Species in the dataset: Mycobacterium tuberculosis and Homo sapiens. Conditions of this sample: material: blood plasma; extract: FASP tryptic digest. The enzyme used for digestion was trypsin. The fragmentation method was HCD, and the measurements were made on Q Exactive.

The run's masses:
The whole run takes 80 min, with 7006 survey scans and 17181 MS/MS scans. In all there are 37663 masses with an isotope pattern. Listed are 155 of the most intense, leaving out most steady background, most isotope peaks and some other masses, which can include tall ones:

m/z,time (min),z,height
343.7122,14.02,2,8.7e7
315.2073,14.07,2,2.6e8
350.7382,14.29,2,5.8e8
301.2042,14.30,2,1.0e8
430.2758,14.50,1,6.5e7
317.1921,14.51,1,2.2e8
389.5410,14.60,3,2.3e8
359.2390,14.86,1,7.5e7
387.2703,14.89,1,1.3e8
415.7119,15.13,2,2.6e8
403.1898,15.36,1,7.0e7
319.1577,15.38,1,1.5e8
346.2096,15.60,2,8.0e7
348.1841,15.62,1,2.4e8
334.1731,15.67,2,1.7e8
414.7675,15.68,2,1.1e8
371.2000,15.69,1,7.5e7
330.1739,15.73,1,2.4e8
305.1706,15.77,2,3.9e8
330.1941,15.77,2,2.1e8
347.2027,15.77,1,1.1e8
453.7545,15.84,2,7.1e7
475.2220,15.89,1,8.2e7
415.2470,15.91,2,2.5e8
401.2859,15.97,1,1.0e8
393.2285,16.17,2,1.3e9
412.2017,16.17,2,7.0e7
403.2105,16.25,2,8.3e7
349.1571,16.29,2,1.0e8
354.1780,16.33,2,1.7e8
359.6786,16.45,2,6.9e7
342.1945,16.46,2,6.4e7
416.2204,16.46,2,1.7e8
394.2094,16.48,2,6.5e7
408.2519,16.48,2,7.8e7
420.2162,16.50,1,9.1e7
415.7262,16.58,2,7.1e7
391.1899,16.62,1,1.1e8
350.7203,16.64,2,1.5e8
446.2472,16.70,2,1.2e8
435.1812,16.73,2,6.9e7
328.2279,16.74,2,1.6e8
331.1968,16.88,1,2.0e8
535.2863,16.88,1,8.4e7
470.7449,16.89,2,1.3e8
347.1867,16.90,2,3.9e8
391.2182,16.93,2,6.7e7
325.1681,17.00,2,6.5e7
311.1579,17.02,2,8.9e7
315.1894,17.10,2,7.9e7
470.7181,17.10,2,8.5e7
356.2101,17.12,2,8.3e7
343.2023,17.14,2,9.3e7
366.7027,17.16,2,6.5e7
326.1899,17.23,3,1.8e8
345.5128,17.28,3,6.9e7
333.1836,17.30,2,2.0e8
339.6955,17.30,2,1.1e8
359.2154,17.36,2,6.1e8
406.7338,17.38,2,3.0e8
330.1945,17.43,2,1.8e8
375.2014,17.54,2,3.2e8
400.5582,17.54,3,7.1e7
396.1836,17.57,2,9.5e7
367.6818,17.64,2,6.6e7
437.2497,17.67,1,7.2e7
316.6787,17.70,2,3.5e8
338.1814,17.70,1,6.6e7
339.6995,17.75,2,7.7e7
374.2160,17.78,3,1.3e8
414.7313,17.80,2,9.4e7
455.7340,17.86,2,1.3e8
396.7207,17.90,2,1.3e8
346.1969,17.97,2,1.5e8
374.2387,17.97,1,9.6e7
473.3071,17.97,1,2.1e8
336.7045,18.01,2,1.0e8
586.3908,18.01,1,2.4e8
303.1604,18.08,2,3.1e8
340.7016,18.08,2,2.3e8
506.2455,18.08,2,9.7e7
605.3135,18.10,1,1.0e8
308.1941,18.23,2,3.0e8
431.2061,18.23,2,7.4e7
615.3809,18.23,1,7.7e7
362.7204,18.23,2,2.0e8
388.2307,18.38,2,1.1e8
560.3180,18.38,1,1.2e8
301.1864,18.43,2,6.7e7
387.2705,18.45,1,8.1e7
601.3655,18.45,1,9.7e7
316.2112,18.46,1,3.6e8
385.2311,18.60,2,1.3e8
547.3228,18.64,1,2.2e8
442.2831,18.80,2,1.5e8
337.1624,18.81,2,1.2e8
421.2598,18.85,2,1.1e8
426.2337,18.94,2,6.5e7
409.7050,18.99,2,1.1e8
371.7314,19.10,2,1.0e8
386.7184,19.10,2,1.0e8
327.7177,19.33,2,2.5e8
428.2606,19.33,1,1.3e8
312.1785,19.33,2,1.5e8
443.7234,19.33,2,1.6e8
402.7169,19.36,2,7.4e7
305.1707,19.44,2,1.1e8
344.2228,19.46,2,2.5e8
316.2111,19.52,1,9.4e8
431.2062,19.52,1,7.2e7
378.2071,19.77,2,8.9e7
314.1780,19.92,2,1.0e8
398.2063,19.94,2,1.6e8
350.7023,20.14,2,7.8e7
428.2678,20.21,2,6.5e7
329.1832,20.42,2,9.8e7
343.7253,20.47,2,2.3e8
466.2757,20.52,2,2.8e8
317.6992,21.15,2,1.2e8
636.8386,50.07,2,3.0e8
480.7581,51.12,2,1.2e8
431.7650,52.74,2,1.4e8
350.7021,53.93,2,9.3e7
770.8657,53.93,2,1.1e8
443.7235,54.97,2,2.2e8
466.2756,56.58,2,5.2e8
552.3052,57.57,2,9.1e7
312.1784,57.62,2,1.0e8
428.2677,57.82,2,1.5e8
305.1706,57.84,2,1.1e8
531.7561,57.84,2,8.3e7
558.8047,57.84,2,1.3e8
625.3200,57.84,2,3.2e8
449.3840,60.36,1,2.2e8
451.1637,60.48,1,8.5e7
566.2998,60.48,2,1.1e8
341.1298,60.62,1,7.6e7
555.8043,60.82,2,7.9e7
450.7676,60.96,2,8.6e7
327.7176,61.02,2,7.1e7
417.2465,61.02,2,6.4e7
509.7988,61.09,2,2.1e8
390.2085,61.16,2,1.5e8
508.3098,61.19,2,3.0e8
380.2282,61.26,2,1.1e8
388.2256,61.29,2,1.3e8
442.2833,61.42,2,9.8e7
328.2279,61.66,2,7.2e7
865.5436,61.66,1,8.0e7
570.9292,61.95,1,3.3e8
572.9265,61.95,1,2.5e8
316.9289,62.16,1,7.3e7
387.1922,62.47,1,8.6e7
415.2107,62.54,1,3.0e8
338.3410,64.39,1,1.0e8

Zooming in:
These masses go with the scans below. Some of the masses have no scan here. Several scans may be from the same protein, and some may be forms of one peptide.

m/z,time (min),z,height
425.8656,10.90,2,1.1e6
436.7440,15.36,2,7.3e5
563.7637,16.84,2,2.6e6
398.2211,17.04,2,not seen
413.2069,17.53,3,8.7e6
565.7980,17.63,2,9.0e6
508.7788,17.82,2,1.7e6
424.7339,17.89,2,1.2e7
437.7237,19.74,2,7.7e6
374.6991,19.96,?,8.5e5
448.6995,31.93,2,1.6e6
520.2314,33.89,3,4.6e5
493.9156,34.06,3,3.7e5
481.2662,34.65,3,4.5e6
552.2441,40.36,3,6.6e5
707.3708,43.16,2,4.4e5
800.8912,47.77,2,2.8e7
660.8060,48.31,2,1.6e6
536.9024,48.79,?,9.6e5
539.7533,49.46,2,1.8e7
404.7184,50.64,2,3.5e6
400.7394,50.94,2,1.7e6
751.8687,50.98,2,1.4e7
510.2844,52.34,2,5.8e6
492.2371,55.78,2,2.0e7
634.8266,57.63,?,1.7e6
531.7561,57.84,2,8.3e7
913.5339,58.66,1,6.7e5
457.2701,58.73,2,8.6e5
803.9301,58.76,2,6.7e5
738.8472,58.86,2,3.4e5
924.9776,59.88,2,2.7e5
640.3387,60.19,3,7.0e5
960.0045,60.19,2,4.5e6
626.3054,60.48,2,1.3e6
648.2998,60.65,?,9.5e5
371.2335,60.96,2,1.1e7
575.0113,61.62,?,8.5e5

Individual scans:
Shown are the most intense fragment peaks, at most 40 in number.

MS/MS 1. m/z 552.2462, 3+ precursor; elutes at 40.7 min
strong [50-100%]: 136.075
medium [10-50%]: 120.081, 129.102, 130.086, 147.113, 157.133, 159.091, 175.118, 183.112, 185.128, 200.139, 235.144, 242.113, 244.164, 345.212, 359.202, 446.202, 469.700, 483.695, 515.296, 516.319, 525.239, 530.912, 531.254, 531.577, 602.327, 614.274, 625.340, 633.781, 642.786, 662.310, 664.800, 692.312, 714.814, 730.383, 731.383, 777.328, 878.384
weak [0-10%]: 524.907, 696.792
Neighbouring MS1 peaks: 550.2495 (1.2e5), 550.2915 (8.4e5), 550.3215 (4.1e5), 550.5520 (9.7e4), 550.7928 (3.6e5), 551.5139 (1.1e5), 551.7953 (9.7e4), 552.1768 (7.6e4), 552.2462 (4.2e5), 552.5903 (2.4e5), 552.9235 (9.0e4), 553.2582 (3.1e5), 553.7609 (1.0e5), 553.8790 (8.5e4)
Fragment matches: no ion series assigned
Assignment: not identified

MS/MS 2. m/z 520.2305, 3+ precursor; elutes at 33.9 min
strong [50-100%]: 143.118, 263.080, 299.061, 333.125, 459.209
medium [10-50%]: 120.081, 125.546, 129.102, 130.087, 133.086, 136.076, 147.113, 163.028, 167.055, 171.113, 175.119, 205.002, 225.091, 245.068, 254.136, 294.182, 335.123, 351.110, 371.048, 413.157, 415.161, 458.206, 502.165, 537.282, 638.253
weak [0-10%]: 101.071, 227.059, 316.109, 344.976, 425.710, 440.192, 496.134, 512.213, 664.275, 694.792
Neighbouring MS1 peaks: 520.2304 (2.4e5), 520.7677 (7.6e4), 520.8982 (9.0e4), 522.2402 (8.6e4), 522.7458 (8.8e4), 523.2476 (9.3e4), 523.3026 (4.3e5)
Fragment matches: [(101.071, "immonium Q"), (120.081, "immonium F"), (143.118, "a_2"), (171.113, "b_2"), (175.119, "y_1"), (537.282, "y_4"), (638.253, "y_10^2"), (694.792, "y_11^2")]
Assignment: GLIDEVNQDFTNR with a calcium ion in place of two protons (+37.947 Da); the site is not settled
Estimated confidence: tentative
From: Fibrinogen alpha chain (FGA, P02671), if the peptide is right

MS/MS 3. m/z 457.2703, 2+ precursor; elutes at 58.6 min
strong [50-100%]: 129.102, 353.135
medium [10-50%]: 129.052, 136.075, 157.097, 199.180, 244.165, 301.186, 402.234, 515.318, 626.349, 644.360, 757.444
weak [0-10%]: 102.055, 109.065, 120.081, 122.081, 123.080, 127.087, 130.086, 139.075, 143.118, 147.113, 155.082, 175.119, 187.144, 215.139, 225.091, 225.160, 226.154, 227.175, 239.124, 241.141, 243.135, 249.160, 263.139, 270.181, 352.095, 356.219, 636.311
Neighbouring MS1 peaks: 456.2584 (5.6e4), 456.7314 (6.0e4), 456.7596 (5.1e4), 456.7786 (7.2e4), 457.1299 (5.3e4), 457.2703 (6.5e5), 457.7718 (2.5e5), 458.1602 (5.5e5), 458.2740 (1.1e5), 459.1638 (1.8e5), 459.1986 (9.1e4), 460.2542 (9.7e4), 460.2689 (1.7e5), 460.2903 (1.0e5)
Fragment matches: [(102.055, "immonium E"), (127.087, "internal GP-CO"), (129.102, "a_1"), (130.086, "y_1-NH3"), (147.113, "y_1"), (155.082, "internal GP"), (157.097, "b_1"), (187.144, "internal LT-CO"), (215.139, "internal LT"), (226.154, "y_2-H2O"), (243.135, "internal LE"), (244.165, "y_2"), (249.160, "y_5-H2O^2"), (270.181, "b_2"), (301.186, "y_3"), (356.219, "internal LEL"), (402.234, "y_4"), (515.318, "y_5"), (626.349, "y_6-H2O"), (644.360, "y_6"), (757.444, "y_7")]
Assignment: [+43.0058]-LLELTGPK
Estimated confidence: fairly confident
From: Alpha-1B-glycoprotein (A1BG, P04217)

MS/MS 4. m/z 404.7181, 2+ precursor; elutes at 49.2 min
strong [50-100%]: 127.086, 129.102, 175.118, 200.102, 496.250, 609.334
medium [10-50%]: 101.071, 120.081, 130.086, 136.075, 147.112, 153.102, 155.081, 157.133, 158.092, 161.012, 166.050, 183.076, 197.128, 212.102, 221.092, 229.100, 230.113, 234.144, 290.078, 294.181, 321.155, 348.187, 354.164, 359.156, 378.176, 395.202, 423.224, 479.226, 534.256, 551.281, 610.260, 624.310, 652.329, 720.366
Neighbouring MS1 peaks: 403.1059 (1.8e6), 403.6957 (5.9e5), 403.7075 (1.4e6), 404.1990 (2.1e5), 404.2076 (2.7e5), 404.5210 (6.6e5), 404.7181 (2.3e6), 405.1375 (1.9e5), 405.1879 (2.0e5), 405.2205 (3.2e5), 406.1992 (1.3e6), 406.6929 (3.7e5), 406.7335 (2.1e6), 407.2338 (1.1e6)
Fragment matches: [(101.071, "immonium Q"), (136.075, "immonium Y"), (158.092, "y_1-NH3"), (175.118, "y_1"), (183.076, "b_2-NH3"), (200.102, "b_2"), (321.155, "y_2-NH3"), (378.176, "y_3-NH3"), (395.202, "y_3"), (479.226, "y_4-NH3"), (496.250, "y_4"), (609.334, "y_5"), (720.366, "y_6-NH3")]
Assignment: AQITGYR
Estimated confidence: leaning
From: Fibronectin (FN1, P02751), if the peptide is right

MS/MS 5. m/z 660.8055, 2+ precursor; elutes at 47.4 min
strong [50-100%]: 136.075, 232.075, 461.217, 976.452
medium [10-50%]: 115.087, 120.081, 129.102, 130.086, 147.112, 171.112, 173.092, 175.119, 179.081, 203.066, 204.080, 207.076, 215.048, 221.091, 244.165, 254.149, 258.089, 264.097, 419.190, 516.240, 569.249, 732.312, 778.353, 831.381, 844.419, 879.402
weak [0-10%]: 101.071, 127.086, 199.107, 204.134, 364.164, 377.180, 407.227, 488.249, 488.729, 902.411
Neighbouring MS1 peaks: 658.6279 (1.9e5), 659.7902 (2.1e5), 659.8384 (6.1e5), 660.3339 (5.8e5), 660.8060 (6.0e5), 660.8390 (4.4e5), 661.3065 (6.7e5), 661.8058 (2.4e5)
Fragment matches: [(129.102, "y_1-H2O"), (130.086, "y_1-NH3"), (136.075, "immonium Y"), (147.112, "y_1"), (171.112, "internal PT-CO"), (199.107, "internal PT"), (204.080, "a_2"), (204.134, "y_2"), (232.075, "b_2"), (258.089, "internal PC[+57.0215]"), (364.164, "y_3"), (419.190, "internal TGPY"), (461.217, "y_4"), (488.729, "y_9^2"), (778.353, "y_7"), (879.402, "y_8"), (976.452, "y_9")]
Assignment: AC[+57.0215]IPTGPYPC[+57.0215]GK
Estimated confidence: confident
From: Coagulation factor X (F10, P00742)

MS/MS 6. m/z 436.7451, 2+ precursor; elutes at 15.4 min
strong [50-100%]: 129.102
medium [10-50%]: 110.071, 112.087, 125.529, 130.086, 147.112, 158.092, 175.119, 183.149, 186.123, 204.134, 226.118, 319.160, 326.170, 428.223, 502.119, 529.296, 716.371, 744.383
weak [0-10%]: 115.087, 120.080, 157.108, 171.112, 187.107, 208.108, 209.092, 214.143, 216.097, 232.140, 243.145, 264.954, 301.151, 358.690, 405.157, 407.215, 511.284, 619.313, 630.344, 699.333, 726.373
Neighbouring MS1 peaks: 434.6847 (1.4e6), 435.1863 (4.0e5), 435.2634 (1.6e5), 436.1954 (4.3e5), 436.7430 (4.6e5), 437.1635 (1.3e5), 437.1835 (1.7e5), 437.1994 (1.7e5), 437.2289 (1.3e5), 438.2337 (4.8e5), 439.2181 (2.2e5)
Fragment matches: [(129.102, "y_1-H2O"), (130.086, "y_1-NH3"), (147.112, "y_1"), (186.123, "y_2-H2O"), (187.107, "y_2-NH3"), (204.134, "y_2"), (226.118, "b_2-NH3"), (243.145, "b_2"), (301.151, "y_3-H2O"), (319.160, "y_3"), (326.170, "internal PID"), (511.284, "y_5-H2O"), (529.296, "y_5"), (630.344, "y_6"), (726.373, "b_7"), (744.383, "y_7")]
Assignment: KNTPIDGK
Estimated confidence: confident
From: Complement component C8 beta chain (C8B, P07358)

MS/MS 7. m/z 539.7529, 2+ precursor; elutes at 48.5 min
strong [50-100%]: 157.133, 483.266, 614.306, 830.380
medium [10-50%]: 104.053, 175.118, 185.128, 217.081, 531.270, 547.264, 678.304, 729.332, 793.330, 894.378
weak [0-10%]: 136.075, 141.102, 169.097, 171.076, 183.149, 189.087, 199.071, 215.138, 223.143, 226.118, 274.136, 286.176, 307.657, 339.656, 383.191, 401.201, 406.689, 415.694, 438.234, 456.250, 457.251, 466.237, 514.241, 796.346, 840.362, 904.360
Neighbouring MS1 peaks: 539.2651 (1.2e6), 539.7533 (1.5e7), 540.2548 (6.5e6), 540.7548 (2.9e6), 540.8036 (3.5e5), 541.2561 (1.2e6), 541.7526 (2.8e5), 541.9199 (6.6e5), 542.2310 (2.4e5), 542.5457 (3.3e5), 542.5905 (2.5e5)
Fragment matches: [(104.053, "immonium M"), (157.133, "a_2"), (175.118, "y_1"), (185.128, "b_2"), (189.087, "internal TD-CO"), (199.071, "internal TD-H2O"), (215.138, "internal LT"), (217.081, "internal TD"), (226.118, "internal PQ"), (286.176, "b_3"), (307.657, "y_5-CH4SO^2"), (339.656, "y_5^2"), (383.191, "b_4-H2O"), (401.201, "b_4"), (514.241, "y_4-NH3"), (531.270, "y_4"), (614.306, "y_5-CH4SO"), (678.304, "y_5"), (729.332, "y_6-CH4SO"), (793.330, "y_6"), (830.380, "y_7-CH4SO"), (894.378, "y_7")]
Assignment: ALTDM[+15.9949]PQMR
Estimated confidence: leaning
Could also be: ALTDMPQM[+15.9949]R (doubtful)
From: Fibrinogen alpha chain (FGA, P02671)

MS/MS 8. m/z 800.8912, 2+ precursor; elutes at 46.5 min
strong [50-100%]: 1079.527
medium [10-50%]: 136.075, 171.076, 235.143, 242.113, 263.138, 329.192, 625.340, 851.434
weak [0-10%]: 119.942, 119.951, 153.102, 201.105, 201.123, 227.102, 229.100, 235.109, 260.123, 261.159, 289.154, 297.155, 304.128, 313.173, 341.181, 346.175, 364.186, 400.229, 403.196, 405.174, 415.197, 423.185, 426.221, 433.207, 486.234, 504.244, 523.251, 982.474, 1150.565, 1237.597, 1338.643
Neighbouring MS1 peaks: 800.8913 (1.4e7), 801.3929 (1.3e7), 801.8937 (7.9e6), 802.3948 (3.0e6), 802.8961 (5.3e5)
Fragment matches: [(136.075, "immonium Y"), (201.105, "internal PM-CO"), (201.123, "internal VT"), (227.102, "internal PE"), (229.100, "internal PM"), (235.143, "a_2"), (242.113, "internal TSA-H2O"), (260.123, "internal TSA"), (263.138, "b_2"), (297.155, "internal PQA"), (329.192, "y_3"), (346.175, "b_3-H2O"), (364.186, "b_3"), (400.229, "y_4"), (426.221, "y_8^2"), (433.207, "b_4-H2O"), (504.244, "b_5-H2O"), (523.251, "internal PEPQA"), (625.340, "y_6"), (851.434, "y_8"), (982.474, "y_9"), (1079.527, "y_10"), (1150.565, "y_11"), (1237.597, "y_12"), (1338.643, "y_13")]
Assignment: YVTSAPMPEPQAPGR
Estimated confidence: confident
From: Immunoglobulin heavy constant mu (IGHM, P01871) (or a close relative)

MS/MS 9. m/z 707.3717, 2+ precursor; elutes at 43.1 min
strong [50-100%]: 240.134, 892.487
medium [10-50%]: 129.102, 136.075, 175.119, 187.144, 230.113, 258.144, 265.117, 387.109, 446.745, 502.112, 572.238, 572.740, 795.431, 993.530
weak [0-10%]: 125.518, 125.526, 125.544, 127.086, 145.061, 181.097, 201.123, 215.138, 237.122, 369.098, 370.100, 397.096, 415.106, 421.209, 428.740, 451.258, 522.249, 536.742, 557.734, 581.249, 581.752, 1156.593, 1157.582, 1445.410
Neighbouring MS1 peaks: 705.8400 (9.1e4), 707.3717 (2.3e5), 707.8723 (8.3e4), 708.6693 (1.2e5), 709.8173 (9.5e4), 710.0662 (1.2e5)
Fragment matches: [(136.075, "immonium Y"), (145.061, "b_1"), (175.119, "y_1"), (201.123, "internal TV"), (237.122, "internal YT-CO"), (240.134, "b_2-H2O"), (258.144, "b_2"), (265.117, "internal YT"), (421.209, "b_3"), (446.745, "y_8^2"), (451.258, "y_3"), (522.249, "b_4"), (795.431, "y_7"), (892.487, "y_8"), (993.530, "y_9"), (1156.593, "y_10")]
Assignment: [+43.0058]-TIYTPGSTVLYR
Estimated confidence: fairly confident
From: Complement C3 (C3, P01024)

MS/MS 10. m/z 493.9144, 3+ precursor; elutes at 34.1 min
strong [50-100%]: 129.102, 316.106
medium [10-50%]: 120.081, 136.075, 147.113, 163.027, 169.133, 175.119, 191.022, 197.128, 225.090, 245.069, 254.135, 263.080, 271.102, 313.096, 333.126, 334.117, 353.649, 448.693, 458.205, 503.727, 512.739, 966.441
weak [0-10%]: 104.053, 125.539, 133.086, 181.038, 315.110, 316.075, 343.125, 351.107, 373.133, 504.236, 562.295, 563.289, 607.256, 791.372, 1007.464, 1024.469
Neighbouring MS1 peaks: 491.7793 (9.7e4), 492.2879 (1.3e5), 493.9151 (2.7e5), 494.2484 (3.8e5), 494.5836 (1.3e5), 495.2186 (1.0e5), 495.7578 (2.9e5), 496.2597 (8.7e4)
Fragment matches: [(104.053, "immonium M"), (120.081, "immonium F"), (129.102, "y_1-H2O"), (147.113, "y_1"), (353.649, "b_6^2"), (503.727, "y_9-H2O^2"), (512.739, "y_9^2"), (562.295, "y_5"), (1024.469, "y_9")]
Assignment: MKPVPDLVPGNFK + a calcium ion in place of two protons (+37.947 Da) (site open)
Estimated confidence: tentative
From: Fibrinogen alpha chain (FGA, P02671), if the peptide is right

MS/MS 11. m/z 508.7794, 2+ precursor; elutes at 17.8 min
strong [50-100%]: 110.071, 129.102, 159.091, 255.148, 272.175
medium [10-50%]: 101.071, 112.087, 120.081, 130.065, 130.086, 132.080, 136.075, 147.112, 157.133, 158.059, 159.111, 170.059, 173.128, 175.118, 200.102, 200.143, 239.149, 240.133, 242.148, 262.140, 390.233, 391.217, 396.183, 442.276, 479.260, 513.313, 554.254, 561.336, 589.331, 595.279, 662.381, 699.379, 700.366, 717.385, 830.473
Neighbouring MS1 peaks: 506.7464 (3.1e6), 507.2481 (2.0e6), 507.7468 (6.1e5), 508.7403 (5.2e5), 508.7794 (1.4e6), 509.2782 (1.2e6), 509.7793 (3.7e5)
Fragment matches: [(101.071, "immonium Q"), (129.102, "y_1-H2O"), (130.086, "y_1-NH3"), (147.112, "y_1"), (159.091, "immonium W"), (262.140, "y_2"), (272.175, "a_2"), (390.233, "y_3"), (589.331, "y_5"), (699.379, "y_6-H2O"), (700.366, "y_6-NH3"), (717.385, "y_6"), (830.473, "y_7")]
Assignment: WLQAQKDK
Estimated confidence: confident
From: Leucine-rich alpha-2-glycoprotein (LRG1, P02750)

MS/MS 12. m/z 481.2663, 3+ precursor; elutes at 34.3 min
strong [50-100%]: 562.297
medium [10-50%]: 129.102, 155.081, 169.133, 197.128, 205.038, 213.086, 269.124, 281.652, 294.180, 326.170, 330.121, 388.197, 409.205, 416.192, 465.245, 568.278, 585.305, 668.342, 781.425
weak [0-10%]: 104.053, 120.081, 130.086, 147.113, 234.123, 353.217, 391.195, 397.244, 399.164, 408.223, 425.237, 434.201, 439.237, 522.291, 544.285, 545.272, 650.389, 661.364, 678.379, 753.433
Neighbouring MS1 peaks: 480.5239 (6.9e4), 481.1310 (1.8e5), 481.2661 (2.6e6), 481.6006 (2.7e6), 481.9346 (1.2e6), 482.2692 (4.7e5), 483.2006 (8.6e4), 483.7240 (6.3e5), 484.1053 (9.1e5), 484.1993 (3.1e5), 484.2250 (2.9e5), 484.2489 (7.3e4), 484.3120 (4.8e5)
Fragment matches: [(104.053, "immonium M"), (120.081, "immonium F"), (129.102, "y_1-H2O"), (130.086, "y_1-NH3"), (147.113, "y_1"), (155.081, "internal PG"), (169.133, "internal PV-CO"), (197.128, "internal PV"), (213.086, "internal PD"), (269.124, "internal PGN"), (281.652, "y_5^2"), (294.180, "y_2"), (326.170, "internal PDL"), (391.195, "y_3-NH3"), (408.223, "y_3"), (409.205, "internal PVPD"), (416.192, "internal PGNF"), (425.237, "internal VPDL"), (439.237, "b_4-NH3"), (465.245, "y_4"), (522.291, "internal PVPDL"), (545.272, "y_5-NH3"), (562.297, "y_5"), (661.364, "y_6"), (668.342, "b_6"), (753.433, "a_7"), (781.425, "b_7")]
Assignment: MKPVPDLVPGNFK
Estimated confidence: confident
From: Fibrinogen alpha chain (FGA, P02671)

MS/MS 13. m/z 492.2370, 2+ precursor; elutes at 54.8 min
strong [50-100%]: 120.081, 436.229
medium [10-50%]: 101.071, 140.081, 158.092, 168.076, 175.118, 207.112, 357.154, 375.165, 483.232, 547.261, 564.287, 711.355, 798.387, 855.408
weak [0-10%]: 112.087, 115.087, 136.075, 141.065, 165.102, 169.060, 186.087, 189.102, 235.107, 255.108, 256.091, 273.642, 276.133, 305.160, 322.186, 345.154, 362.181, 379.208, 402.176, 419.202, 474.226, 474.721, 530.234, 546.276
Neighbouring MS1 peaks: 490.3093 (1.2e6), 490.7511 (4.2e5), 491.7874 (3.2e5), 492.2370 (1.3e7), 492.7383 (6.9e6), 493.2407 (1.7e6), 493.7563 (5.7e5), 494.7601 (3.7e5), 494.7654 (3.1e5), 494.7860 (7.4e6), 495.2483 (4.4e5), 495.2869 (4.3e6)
Fragment matches: [(101.071, "a_1"), (112.087, "immonium R-NH3"), (120.081, "immonium F"), (158.092, "a_2"), (168.076, "b_2-H2O"), (169.060, "b_2-NH3"), (175.118, "y_1"), (186.087, "b_2"), (207.112, "internal SF-CO"), (235.107, "internal SF"), (255.108, "b_3-H2O"), (256.091, "b_3-NH3"), (276.133, "internal FQ"), (305.160, "y_2-NH3"), (322.186, "y_2"), (362.181, "y_3-NH3"), (379.208, "y_3"), (402.176, "b_4-H2O"), (419.202, "y_4-NH3"), (436.229, "y_4"), (483.232, "precursor-H2O^2"), (530.234, "b_5-H2O"), (547.261, "y_5-NH3"), (564.287, "y_5"), (711.355, "y_6"), (798.387, "y_7"), (855.408, "y_8")]
Assignment: QGSFQGGFR
Estimated confidence: confident
From: Complement C4-B (C4B, P0C0L5) (or a close relative)

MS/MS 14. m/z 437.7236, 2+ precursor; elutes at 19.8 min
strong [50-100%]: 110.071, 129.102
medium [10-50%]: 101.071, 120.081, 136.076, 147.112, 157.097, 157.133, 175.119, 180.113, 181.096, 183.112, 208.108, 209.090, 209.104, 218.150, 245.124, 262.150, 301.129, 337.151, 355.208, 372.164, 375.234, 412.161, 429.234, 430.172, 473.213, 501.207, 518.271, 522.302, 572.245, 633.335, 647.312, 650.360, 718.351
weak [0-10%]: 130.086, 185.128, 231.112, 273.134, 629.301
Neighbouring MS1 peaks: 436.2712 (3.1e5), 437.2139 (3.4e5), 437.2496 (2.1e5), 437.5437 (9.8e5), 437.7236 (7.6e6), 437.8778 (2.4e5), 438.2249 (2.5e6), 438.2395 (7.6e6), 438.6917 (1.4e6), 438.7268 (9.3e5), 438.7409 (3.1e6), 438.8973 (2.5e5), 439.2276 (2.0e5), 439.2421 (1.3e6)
Fragment matches: [(110.071, "immonium H"), (129.102, "a_1"), (130.086, "y_1-NH3"), (136.076, "immonium Y"), (147.112, "y_1"), (157.097, "b_1"), (209.104, "internal HA"), (218.150, "y_2"), (273.134, "internal YH-CO"), (301.129, "internal YH"), (355.208, "y_3"), (372.164, "internal YHA"), (412.161, "internal EYH-H2O"), (430.172, "internal EYH"), (501.207, "internal AEYH"), (518.271, "y_4"), (629.301, "y_5-H2O"), (647.312, "y_5"), (718.351, "y_6")]
Assignment: [+43.0058]-LAEYHAK
Estimated confidence: fairly confident
From: Apolipoprotein A-I (APOA1, P02647)

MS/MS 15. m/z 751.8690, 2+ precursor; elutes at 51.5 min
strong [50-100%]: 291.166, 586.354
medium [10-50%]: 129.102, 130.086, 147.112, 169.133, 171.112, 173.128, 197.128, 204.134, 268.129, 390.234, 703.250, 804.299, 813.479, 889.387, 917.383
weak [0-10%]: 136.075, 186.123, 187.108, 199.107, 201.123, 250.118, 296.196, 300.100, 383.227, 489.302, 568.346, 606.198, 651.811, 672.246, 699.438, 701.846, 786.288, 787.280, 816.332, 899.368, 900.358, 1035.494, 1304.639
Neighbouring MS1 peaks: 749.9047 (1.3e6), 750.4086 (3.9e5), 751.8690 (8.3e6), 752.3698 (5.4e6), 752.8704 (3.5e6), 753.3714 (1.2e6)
Fragment matches: no ion series assigned
Assignment: unknown

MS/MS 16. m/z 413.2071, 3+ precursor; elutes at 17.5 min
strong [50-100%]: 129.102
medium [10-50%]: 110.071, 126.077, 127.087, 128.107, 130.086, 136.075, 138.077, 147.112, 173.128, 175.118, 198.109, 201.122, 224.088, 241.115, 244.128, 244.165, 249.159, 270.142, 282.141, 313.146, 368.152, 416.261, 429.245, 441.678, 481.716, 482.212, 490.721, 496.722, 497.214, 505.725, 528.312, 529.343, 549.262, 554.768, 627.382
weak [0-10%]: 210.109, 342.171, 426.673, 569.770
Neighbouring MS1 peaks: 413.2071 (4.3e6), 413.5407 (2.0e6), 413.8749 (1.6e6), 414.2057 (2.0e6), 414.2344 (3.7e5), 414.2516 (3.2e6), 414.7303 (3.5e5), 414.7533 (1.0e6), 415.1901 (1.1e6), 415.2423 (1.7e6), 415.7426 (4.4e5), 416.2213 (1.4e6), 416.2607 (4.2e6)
Fragment matches: [(129.102, "y_1-H2O"), (130.086, "y_1-NH3"), (147.112, "y_1"), (201.122, "y_2-NH3"), (496.722, "y_9-H2O^2"), (497.214, "y_9-NH3^2"), (505.725, "y_9^2"), (569.770, "y_10^2")]
Assignment: VKSPELQAEAK and a calcium ion in place of two protons (+37.947 Da), position not fixed by the fragments
Estimated confidence: tentative
From: Apolipoprotein A-II (APOA2, P02652), if the peptide is right

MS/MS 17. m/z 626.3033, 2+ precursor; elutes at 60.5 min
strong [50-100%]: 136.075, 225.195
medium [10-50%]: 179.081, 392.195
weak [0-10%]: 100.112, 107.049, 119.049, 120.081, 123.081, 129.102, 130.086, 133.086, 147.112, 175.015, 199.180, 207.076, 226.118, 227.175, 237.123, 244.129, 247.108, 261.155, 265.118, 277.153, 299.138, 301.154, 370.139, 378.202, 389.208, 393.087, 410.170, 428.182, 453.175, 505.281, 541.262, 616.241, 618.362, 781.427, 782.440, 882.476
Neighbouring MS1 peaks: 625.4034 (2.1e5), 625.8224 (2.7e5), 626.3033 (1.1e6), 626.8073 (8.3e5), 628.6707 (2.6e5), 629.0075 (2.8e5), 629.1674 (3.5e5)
Fragment matches: [(129.102, "y_1-H2O"), (130.086, "y_1-NH3"), (136.075, "immonium Y"), (147.112, "y_1"), (179.081, "a_1"), (199.180, "internal LI-CO"), (207.076, "b_1"), (227.175, "internal LI"), (237.123, "internal YT-CO"), (244.129, "y_2-NH3"), (247.108, "internal YT-H2O"), (261.155, "y_2"), (265.118, "internal YT"), (277.153, "internal YL"), (370.139, "b_2"), (378.202, "internal TYL"), (392.195, "y_3"), (410.170, "internal YTY-H2O"), (428.182, "internal YTY"), (453.175, "b_3-H2O"), (505.281, "y_4"), (541.262, "internal YTYL"), (616.241, "b_4-H2O"), (618.362, "y_5"), (781.427, "y_6"), (882.476, "y_7")]
Assignment: [+43.0058]-YYTYLIMNK
Estimated confidence: fairly confident
From: Complement C3 (C3, P01024)

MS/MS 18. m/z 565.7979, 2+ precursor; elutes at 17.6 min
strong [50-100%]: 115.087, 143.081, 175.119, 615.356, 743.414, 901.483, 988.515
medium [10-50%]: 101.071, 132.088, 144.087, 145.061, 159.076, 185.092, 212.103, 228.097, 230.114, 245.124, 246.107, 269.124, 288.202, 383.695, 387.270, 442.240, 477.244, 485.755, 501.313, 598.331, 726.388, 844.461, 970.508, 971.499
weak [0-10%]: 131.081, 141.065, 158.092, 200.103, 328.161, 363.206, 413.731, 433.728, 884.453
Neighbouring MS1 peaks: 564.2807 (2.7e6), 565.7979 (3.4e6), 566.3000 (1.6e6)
Fragment matches: [(101.071, "immonium Q"), (115.087, "a_2"), (131.081, "internal AS-CO"), (141.065, "internal AS-H2O"), (143.081, "b_2"), (145.061, "internal SG"), (158.092, "y_1-NH3"), (159.076, "internal AS"), (175.119, "y_1"), (212.103, "b_3-H2O"), (228.097, "internal SGT-H2O"), (230.114, "b_3"), (246.107, "internal SGT"), (269.124, "b_4-H2O"), (288.202, "y_2"), (328.161, "internal NNV"), (387.270, "y_3"), (413.731, "y_7-H2O^2"), (442.240, "y_8-H2O^2"), (485.755, "y_9-H2O^2"), (501.313, "y_4"), (598.331, "y_5-NH3"), (615.356, "y_5"), (726.388, "y_6-NH3"), (743.414, "y_6"), (844.461, "y_7"), (884.453, "y_8-NH3"), (901.483, "y_8"), (970.508, "y_9-H2O"), (988.515, "y_9")]
Assignment: AASGTQNNVLR
Estimated confidence: confident
From: Complement component C7 (C7, P10643)

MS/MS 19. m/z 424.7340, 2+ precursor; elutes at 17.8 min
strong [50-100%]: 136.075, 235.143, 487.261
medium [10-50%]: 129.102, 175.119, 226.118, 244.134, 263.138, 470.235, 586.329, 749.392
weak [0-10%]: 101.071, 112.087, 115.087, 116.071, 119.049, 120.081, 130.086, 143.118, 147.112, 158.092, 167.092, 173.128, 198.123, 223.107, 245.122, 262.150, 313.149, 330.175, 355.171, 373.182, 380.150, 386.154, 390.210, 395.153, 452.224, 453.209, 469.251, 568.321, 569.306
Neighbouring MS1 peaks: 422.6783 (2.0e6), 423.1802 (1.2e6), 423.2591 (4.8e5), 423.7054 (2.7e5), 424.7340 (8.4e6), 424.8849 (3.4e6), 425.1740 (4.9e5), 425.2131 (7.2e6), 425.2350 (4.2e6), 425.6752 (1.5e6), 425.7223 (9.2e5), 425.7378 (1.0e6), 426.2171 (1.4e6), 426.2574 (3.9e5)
Fragment matches: [(101.071, "immonium Q"), (112.087, "immonium R-NH3"), (136.075, "immonium Y"), (158.092, "y_1-NH3"), (175.119, "y_1"), (198.123, "internal PQ-CO"), (226.118, "internal PQ"), (235.143, "a_2"), (244.134, "y_4^2"), (245.122, "y_2-NH3"), (262.150, "y_2"), (263.138, "b_2"), (313.149, "internal PQS"), (373.182, "y_3-NH3"), (390.210, "y_3"), (469.251, "y_4-H2O"), (470.235, "y_4-NH3"), (487.261, "y_4"), (568.321, "y_5-H2O"), (569.306, "b_5-H2O"), (586.329, "y_5"), (749.392, "y_6")]
Assignment: VYVPQSR
Estimated confidence: confident
From: Complement factor H-related protein 3 (CFHR3, Q02985) (or a close relative)

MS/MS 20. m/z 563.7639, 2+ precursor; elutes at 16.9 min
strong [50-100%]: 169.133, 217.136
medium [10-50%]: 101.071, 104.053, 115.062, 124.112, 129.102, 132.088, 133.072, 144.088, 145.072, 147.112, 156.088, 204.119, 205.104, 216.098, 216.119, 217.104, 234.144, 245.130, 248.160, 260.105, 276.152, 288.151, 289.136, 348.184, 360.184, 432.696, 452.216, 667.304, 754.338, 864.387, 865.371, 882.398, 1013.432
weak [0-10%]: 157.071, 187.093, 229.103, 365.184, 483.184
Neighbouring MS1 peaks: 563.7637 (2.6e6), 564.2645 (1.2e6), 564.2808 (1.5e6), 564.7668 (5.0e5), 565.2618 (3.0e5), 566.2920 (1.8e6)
Fragment matches: [(101.071, "immonium Q"), (104.053, "immonium M"), (129.102, "y_1-H2O"), (147.112, "y_1"), (217.136, "a_2"), (234.144, "y_2"), (245.130, "b_2"), (365.184, "y_3"), (432.696, "y_8-H2O^2"), (452.216, "y_4"), (667.304, "y_6"), (754.338, "y_7"), (864.387, "y_8-H2O"), (865.371, "y_8-NH3"), (882.398, "y_8"), (1013.432, "y_9")]
Assignment: IMQSSQSMSK
Estimated confidence: confident
From: Attractin (ATRN, O75882)

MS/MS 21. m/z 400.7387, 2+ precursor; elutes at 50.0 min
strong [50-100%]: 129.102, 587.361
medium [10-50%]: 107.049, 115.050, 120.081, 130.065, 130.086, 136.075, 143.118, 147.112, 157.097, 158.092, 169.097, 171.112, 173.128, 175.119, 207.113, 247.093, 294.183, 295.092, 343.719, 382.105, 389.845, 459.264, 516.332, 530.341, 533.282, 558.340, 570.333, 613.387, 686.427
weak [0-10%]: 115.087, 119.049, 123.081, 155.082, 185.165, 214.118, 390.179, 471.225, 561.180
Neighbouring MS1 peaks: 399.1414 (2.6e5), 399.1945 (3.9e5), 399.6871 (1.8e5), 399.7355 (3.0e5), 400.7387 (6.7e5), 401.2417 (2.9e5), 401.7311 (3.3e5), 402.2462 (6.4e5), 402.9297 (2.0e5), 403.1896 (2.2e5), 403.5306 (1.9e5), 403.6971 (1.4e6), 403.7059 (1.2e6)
Fragment matches: [(115.050, "b_1"), (129.102, "y_1-H2O"), (130.086, "y_1-NH3"), (147.112, "y_1"), (214.118, "b_2"), (294.183, "y_5^2"), (343.719, "y_6^2"), (530.341, "y_4"), (570.333, "y_5-NH3"), (587.361, "y_5"), (686.427, "y_6")]
Assignment: [+43.0058]-AVGNLRK
Estimated confidence: fairly confident
From: Serotransferrin (TF, P02787)

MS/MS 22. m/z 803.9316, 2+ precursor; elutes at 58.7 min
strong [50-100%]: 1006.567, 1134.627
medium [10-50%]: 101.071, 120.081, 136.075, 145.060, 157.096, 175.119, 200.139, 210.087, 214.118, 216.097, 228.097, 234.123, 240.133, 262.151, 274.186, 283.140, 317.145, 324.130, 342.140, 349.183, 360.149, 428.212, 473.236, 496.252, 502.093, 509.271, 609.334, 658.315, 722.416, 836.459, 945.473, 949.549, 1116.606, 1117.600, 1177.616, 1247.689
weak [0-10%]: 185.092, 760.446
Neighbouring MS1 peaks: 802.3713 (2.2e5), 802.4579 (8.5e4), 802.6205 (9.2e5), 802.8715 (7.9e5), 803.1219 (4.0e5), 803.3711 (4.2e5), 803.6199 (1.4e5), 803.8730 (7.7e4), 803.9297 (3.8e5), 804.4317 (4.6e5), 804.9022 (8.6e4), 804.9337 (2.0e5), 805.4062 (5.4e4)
Fragment matches: [(101.071, "immonium Q"), (120.081, "immonium F"), (145.060, "b_1"), (175.119, "y_1"), (216.097, "internal TN"), (228.097, "b_2-H2O"), (262.151, "y_2"), (342.140, "b_3-H2O"), (349.183, "y_3"), (360.149, "b_3"), (473.236, "b_4"), (496.252, "y_4"), (609.334, "y_5"), (658.315, "b_6"), (722.416, "y_6"), (836.459, "y_7"), (949.549, "y_8"), (1006.567, "y_9"), (1116.606, "y_10-H2O"), (1117.600, "y_10-NH3"), (1134.627, "y_10")]
Assignment: [+43.0058]-TTNIQGINLLFSSR
Estimated confidence: fairly confident
From: Complement C4-B (C4B, P0C0L5) (or a close relative)

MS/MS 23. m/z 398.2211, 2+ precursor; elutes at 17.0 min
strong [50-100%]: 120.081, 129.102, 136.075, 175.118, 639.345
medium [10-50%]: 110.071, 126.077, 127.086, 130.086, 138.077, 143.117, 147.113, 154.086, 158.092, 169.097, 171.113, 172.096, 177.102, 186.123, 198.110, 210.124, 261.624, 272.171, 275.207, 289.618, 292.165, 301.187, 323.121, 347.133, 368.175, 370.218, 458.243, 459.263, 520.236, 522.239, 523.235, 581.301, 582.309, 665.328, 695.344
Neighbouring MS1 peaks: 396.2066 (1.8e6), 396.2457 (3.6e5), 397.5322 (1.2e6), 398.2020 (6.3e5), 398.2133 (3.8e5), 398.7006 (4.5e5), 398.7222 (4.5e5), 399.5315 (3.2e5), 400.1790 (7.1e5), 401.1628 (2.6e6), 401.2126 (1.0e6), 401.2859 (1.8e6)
Fragment matches: [(129.102, "a_1"), (130.086, "y_1-NH3"), (136.075, "immonium Y"), (147.113, "y_1"), (186.123, "a_2"), (275.207, "y_2"), (639.345, "y_6")]
Assignment: [+43.0058]-IGGSYKK
Estimated confidence: tentative
From: Ceruloplasmin (CP, P00450), if the peptide is right

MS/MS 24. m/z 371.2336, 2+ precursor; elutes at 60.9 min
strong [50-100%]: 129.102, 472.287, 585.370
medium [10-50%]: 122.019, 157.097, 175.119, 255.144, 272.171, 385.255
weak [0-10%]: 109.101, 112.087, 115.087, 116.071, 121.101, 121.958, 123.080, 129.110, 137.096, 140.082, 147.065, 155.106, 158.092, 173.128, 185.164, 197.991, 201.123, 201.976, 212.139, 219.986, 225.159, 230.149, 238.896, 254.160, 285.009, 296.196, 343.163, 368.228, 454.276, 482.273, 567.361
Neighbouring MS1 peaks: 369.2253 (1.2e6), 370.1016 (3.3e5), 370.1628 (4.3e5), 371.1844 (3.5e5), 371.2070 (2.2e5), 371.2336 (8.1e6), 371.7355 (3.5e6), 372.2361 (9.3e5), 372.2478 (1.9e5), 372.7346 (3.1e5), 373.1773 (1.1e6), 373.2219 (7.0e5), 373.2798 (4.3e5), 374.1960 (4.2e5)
Fragment matches: [(112.087, "immonium R-NH3"), (129.102, "a_2"), (157.097, "b_2"), (158.092, "y_1-NH3"), (173.128, "internal IS-CO"), (175.119, "y_1"), (201.123, "internal IS"), (254.160, "y_2-H2O"), (255.144, "y_2-NH3"), (272.171, "y_2"), (368.228, "y_3-NH3"), (385.255, "y_3"), (454.276, "y_4-H2O"), (472.287, "y_4"), (585.370, "y_5")]
Assignment: GVISIPR
Estimated confidence: fairly confident
From: Apolipoprotein B-100 (APOB, P04114)

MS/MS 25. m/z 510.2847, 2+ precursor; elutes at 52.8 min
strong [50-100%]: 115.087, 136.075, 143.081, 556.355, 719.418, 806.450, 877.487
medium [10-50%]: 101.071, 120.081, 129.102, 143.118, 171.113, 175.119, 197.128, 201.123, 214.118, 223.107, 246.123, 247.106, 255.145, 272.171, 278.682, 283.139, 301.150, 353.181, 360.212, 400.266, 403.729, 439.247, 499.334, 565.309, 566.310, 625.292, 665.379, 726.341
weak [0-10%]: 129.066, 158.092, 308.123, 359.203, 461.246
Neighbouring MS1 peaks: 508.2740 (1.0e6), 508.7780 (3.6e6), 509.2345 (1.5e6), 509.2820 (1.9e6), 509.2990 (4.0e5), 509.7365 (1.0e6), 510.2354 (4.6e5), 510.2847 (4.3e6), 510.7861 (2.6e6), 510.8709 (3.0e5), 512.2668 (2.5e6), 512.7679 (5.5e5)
Fragment matches: [(115.087, "a_1"), (136.075, "immonium Y"), (143.081, "b_1"), (158.092, "y_1-NH3"), (175.119, "y_1"), (214.118, "b_2"), (255.145, "y_2-NH3"), (272.171, "y_2"), (278.682, "y_5^2"), (283.139, "b_3-H2O"), (301.150, "b_3"), (308.123, "internal SYG"), (360.212, "y_6^2"), (400.266, "y_3"), (403.729, "y_7^2"), (439.247, "y_8^2"), (499.334, "y_4"), (556.355, "y_5"), (719.418, "y_6"), (806.450, "y_7"), (877.487, "y_8")]
Assignment: [+43.0058]-VASYGVKPR
Estimated confidence: fairly confident
From: Complement factor B (CFB, P00751)

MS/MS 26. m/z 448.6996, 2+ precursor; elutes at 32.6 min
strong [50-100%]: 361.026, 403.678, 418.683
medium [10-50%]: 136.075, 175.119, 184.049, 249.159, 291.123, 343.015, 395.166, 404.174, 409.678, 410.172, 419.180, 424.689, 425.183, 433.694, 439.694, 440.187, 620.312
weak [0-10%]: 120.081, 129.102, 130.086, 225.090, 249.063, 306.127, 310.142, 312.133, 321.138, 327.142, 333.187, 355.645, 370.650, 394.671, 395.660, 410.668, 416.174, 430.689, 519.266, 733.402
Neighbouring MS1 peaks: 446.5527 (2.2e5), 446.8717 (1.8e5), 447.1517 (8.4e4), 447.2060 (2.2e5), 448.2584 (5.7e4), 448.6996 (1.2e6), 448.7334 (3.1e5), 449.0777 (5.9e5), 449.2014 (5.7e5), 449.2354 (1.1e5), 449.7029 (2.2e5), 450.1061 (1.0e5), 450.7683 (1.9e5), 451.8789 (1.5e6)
Fragment matches: [(175.119, "y_1"), (333.187, "y_3"), (519.266, "y_4")]
Assignment: QSC[+57.0215]WASR as its M+2 isotope
Estimated confidence: tentative
From: Attractin (ATRN, O75882), if the peptide is right

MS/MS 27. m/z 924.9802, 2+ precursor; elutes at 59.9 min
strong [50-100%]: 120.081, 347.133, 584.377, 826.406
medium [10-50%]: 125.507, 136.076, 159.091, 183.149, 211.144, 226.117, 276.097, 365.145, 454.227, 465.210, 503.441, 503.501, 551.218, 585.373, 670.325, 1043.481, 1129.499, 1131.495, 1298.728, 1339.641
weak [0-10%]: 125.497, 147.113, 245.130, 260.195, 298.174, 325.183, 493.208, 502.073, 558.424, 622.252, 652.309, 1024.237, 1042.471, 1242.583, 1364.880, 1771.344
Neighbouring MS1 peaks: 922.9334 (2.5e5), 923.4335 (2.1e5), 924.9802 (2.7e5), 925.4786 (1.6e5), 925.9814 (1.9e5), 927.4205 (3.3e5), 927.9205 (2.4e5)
Fragment matches: [(136.076, "immonium Y"), (147.113, "y_1"), (159.091, "immonium W"), (260.195, "y_2"), (276.097, "b_2-H2O"), (325.183, "internal NLP"), (347.133, "b_3-H2O"), (365.145, "b_3"), (551.218, "b_4"), (584.377, "y_5"), (622.252, "b_5"), (1298.728, "y_12")]
Assignment: [+43.0058]-YSAWAESVTNLPQVIK
Estimated confidence: tentative
From: Complement component C7 (C7, P10643), if the peptide is right

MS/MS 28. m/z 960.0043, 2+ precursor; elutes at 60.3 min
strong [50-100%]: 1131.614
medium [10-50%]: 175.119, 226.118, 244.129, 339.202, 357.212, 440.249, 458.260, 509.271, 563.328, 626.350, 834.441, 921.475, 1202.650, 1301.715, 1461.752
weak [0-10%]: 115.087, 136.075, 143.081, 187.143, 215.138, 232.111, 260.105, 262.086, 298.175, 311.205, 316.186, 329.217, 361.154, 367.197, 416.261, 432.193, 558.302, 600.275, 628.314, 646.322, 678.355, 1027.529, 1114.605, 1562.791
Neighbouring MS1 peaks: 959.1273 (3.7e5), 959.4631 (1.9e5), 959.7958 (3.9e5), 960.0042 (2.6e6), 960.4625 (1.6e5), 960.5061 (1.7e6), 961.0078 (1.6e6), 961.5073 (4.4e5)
Fragment matches: [(115.087, "a_1"), (143.081, "b_1"), (175.119, "y_1"), (187.143, "internal TL-CO"), (215.138, "internal TL"), (226.118, "b_2-H2O"), (232.111, "internal C[+57.0215]V-CO"), (244.129, "b_2"), (260.105, "internal C[+57.0215]V"), (262.086, "internal TC[+57.0215]"), (298.175, "internal PLS"), (316.186, "internal TLT"), (329.217, "a_3"), (339.202, "b_3-H2O"), (357.212, "b_3"), (361.154, "internal TC[+57.0215]V"), (416.261, "y_3"), (432.193, "internal TC[+57.0215]VA"), (440.249, "b_4-H2O"), (458.260, "b_4"), (509.271, "y_9-NH3^2"), (563.328, "y_4"), (600.275, "b_5-H2O"), (678.355, "y_5"), (834.441, "y_7"), (921.475, "y_8"), (1131.614, "y_10"), (1202.650, "y_11"), (1301.715, "y_12"), (1461.752, "y_13"), (1562.791, "y_14")]
Assignment: [+43.0058]-VTLTC[+57.0215]VAPLSGVDFQLR
Estimated confidence: fairly confident
From: Alpha-1B-glycoprotein (A1BG, P04217)

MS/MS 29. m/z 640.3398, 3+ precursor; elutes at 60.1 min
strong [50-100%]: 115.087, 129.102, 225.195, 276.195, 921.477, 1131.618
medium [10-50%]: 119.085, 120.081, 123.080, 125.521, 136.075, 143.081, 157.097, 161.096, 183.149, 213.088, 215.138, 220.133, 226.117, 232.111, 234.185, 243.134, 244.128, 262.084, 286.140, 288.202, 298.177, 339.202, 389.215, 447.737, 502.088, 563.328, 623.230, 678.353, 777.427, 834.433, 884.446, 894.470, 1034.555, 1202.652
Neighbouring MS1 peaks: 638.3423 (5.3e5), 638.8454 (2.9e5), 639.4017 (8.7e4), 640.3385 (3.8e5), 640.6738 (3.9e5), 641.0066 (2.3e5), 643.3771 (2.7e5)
Same neutral mass as scan 28, at another charge and at about the same time. Shared peaks include that scan's b_1, b_2, y_4, y_5, y_7, y_8, y_10 and y_11.
Fragment matches: [(115.087, "a_1"), (120.081, "immonium F"), (129.102, "internal GV-CO"), (143.081, "b_1"), (157.097, "internal GV"), (215.138, "internal TL"), (226.117, "b_2-H2O"), (244.128, "b_2"), (262.084, "internal TC[+57.0215]"), (288.202, "y_2"), (298.177, "internal PLS"), (339.202, "b_3-H2O"), (389.215, "y_6^2"), (563.328, "y_4"), (678.353, "y_5"), (777.427, "y_6"), (834.433, "y_7"), (921.477, "y_8"), (1034.555, "y_9"), (1131.618, "y_10"), (1202.652, "y_11")]
Assignment: [+43.0058]-VTLTC[+57.0215]VAPLSGVDFQLR
Estimated confidence: fairly confident
From: Alpha-1B-glycoprotein (A1BG, P04217)

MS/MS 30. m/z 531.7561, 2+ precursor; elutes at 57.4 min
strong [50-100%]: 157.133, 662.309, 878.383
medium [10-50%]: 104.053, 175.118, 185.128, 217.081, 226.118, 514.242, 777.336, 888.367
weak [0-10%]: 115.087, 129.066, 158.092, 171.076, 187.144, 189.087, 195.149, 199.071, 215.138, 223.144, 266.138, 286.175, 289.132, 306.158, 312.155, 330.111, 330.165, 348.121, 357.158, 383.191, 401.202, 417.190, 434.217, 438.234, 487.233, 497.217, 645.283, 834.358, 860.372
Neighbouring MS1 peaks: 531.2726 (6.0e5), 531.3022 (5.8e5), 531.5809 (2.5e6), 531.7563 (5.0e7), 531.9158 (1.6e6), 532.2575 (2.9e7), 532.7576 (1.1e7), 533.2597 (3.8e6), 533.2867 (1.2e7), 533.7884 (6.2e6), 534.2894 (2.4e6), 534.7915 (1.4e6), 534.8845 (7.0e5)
Fragment matches: [(104.053, "immonium M"), (157.133, "a_2"), (158.092, "y_1-NH3"), (175.118, "y_1"), (185.128, "b_2"), (187.144, "internal LT-CO"), (189.087, "internal TD-CO"), (199.071, "internal TD-H2O"), (215.138, "internal LT"), (217.081, "internal TD"), (226.118, "internal PQ"), (266.138, "y_4^2"), (286.175, "b_3"), (289.132, "y_2-NH3"), (306.158, "y_2"), (312.155, "internal LTD-H2O"), (330.111, "internal TDM-H2O"), (330.165, "internal LTD"), (348.121, "internal TDM"), (357.158, "internal MPQ"), (383.191, "b_4-H2O"), (401.202, "b_4"), (417.190, "y_3-NH3"), (434.217, "y_3"), (487.233, "y_8-H2O^2"), (645.283, "y_5-NH3"), (662.309, "y_5"), (777.336, "y_6"), (860.372, "y_7-H2O"), (878.383, "y_7")]
Assignment: ALTDMPQMR
Estimated confidence: confident
From: Fibrinogen alpha chain (FGA, P02671)

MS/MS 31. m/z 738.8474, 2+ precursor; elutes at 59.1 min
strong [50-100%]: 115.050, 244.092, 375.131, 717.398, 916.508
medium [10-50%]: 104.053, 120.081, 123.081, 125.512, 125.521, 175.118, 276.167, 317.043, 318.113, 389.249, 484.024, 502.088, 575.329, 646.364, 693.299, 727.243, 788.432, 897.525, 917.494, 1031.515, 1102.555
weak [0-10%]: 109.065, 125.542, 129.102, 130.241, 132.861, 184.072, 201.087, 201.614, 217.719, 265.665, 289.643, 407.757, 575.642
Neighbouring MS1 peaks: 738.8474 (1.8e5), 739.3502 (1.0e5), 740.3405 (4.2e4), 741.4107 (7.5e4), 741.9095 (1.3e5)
Fragment matches: [(104.053, "immonium M"), (115.050, "b_1"), (175.118, "y_1"), (244.092, "b_2"), (276.167, "y_2"), (318.113, "internal MAD"), (375.131, "b_3"), (389.249, "y_3"), (575.329, "y_4"), (646.364, "y_5"), (717.398, "y_6"), (788.432, "y_7"), (916.508, "y_8"), (1031.515, "y_9"), (1102.555, "y_10")]
Assignment: [+43.0058]-AEMADQAAAWLTR
Estimated confidence: fairly confident
From: Complement C4-B (C4B, P0C0L5)

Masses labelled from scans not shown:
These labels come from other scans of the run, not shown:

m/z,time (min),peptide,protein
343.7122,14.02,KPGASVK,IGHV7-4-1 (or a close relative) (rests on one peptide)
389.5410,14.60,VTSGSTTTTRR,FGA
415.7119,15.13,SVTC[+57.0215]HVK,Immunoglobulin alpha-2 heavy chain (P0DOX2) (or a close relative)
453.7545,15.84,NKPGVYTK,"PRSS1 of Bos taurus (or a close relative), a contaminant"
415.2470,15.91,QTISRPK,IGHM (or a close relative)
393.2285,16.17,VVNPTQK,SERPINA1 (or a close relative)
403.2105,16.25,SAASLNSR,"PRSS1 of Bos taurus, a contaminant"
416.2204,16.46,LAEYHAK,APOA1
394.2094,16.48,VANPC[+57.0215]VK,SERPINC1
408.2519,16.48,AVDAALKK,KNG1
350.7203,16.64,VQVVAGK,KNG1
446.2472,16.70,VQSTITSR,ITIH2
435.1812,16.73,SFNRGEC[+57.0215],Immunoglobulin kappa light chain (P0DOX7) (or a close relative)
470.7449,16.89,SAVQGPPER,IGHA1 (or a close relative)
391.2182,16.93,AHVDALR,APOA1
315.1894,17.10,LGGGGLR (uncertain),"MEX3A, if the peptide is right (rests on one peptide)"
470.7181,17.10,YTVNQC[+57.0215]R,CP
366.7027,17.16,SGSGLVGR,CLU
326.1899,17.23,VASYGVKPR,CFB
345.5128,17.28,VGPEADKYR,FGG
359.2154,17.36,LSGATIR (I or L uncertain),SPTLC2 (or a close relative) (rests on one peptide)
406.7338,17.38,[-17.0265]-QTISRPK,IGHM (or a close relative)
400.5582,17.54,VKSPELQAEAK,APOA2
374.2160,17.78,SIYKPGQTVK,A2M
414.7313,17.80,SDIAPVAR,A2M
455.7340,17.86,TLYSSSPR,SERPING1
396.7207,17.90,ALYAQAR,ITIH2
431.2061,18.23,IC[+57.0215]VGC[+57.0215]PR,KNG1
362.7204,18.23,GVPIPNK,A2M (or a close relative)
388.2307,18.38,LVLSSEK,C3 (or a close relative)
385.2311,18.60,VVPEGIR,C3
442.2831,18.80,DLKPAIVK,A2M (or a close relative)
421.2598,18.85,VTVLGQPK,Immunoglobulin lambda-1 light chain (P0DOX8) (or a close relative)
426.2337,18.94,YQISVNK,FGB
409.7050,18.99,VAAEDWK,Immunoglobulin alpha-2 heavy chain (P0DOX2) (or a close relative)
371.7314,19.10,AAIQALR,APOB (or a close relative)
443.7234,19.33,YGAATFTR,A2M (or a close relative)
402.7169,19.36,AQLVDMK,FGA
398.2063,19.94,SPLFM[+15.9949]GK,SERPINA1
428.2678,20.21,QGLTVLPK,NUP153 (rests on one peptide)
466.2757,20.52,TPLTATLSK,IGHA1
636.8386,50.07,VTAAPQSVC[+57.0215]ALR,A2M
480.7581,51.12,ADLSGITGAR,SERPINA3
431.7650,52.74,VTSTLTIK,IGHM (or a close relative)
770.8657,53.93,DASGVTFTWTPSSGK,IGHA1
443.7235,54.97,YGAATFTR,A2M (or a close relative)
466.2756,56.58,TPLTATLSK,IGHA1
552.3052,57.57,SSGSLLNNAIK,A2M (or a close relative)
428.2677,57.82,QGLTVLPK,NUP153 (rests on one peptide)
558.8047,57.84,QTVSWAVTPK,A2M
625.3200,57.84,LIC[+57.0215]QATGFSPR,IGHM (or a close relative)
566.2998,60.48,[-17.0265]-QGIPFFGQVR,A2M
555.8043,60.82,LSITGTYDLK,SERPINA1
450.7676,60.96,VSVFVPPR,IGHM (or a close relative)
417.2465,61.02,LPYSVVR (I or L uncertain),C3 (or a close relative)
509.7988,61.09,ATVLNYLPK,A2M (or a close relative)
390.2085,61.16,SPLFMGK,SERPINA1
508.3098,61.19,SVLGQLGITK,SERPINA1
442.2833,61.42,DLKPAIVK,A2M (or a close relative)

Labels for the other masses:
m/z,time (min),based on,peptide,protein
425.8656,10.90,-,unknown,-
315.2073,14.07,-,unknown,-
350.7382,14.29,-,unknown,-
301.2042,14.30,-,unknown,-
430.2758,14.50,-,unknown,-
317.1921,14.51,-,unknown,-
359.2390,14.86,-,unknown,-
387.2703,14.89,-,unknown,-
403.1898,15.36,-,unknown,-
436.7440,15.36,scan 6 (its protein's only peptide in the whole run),KNTPIDGK,C8B (rests on one peptide)
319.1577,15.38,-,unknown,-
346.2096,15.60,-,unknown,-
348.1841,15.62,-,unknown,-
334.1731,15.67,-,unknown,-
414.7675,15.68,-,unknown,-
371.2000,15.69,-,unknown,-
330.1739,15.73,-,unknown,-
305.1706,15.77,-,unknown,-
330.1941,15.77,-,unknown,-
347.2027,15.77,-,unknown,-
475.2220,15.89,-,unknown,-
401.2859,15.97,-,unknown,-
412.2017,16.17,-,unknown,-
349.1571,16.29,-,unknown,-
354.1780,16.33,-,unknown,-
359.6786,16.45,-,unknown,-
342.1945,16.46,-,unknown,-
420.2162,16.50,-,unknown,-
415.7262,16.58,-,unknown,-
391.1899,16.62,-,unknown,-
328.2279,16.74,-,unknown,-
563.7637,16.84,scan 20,IMQSSQSMSK,ATRN
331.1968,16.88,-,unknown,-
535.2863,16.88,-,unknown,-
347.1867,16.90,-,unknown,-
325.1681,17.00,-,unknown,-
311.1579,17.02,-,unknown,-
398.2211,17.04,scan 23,[+43.0058]-IGGSYKK (uncertain),"CP, if the peptide is right"
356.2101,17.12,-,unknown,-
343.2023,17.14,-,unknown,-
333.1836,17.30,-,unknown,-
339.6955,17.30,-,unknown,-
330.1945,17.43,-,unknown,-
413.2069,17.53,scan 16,VKSPELQAEAK with a calcium ion in place of two protons (+37.947 Da) (unlocalised) (only a guess),"APOA2, if the peptide is right"
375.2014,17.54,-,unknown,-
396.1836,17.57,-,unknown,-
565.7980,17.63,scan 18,AASGTQNNVLR,C7
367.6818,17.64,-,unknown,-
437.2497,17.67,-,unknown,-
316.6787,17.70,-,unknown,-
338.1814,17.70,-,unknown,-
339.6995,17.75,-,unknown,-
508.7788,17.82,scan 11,WLQAQKDK,LRG1
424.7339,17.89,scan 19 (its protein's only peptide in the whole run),VYVPQSR,CFHR3 (or a close relative) (rests on one peptide)
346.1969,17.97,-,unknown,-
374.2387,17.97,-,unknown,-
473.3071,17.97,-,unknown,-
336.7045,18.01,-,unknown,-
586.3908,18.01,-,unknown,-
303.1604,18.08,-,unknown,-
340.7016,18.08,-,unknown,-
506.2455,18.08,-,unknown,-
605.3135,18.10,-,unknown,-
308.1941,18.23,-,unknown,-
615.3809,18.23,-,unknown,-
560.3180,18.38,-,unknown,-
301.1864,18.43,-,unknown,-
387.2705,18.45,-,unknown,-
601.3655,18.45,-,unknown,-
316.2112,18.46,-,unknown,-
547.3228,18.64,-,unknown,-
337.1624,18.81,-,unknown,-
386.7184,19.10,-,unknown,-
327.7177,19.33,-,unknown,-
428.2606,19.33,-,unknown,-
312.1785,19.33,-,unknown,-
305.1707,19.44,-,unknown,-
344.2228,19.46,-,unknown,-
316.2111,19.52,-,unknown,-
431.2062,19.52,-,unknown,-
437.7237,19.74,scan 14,[+43.0058]-LAEYHAK,APOA1
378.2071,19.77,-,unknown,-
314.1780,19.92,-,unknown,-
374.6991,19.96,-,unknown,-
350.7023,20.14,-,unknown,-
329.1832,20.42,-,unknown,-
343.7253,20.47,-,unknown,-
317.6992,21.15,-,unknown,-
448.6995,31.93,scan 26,QSC[+57.0215]WASR as its M+2 isotope (uncertain),"ATRN, if the peptide is right"
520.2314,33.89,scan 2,GLIDEVNQDFTNR + a calcium ion in place of two protons (+37.947 Da) (site open) (only a guess),"FGA, if the peptide is right"
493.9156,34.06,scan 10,MKPVPDLVPGNFK + a calcium ion in place of two protons (+37.947 Da) (site open) (only a guess),"FGA, if the peptide is right"
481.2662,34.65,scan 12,MKPVPDLVPGNFK,FGA
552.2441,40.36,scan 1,unknown,-
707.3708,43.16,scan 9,[+43.0058]-TIYTPGSTVLYR,C3
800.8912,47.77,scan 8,YVTSAPMPEPQAPGR,IGHM (or a close relative)
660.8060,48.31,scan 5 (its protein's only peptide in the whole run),AC[+57.0215]IPTGPYPC[+57.0215]GK,F10 (rests on one peptide)
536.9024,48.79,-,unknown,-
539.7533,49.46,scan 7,ALTDM[+15.9949]PQMR (site uncertain),FGA
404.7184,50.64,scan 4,AQITGYR (uncertain),"FN1, if the peptide is right"
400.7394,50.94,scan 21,[+43.0058]-AVGNLRK,TF
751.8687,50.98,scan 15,unknown,-
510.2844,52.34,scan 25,[+43.0058]-VASYGVKPR,CFB
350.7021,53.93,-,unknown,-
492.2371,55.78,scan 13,QGSFQGGFR,C4B (or a close relative)
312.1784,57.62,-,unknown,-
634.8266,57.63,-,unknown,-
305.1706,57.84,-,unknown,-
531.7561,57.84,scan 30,ALTDMPQMR,FGA
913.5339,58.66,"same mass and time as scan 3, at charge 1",[+43.0058]-LLELTGPK,A1BG
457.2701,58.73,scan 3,[+43.0058]-LLELTGPK,A1BG
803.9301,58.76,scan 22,[+43.0058]-TTNIQGINLLFSSR,C4B (or a close relative)
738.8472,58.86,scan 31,[+43.0058]-AEMADQAAAWLTR,C4B
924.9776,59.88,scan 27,[+43.0058]-YSAWAESVTNLPQVIK (only a guess),"C7, if the peptide is right"
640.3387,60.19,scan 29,[+43.0058]-VTLTC[+57.0215]VAPLSGVDFQLR,A1BG
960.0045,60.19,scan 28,[+43.0058]-VTLTC[+57.0215]VAPLSGVDFQLR,A1BG
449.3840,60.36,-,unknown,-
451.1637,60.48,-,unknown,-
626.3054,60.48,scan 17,[+43.0058]-YYTYLIMNK,C3
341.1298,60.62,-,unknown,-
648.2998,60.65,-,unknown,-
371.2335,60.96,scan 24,GVISIPR,APOB
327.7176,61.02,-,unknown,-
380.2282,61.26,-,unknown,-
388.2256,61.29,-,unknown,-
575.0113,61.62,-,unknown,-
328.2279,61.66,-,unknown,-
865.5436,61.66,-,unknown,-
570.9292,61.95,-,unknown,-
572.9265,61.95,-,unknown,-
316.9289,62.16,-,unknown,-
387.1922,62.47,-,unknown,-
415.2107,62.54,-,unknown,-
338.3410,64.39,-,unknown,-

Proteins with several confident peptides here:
- Scans 3, 28 and 29: 2 peptides of Alpha-1B-glycoprotein (A1BG, P04217). These scans cover residues 107-114 and 228-244 of its 495 residues.
- Scans 7, 12 and 30: 2 peptides of Fibrinogen alpha chain (FGA, P02671). These scans cover residues 226-238 and 250-258 of its 866 residues. Scans 2 and 10 may belong here too.
- Scans 9 and 17: 2 peptides of Complement C3 (C3, P01024). These scans cover residues 137-148 and 489-497 of its 1663 residues.
- Scans 13, 22 and 31: 3 peptides of Complement C4-B (C4B, P0C0L5). These scans cover residues 124-137 and 1279-1300 of its 1744 residues. 2 of the peptides could also come from a close relative.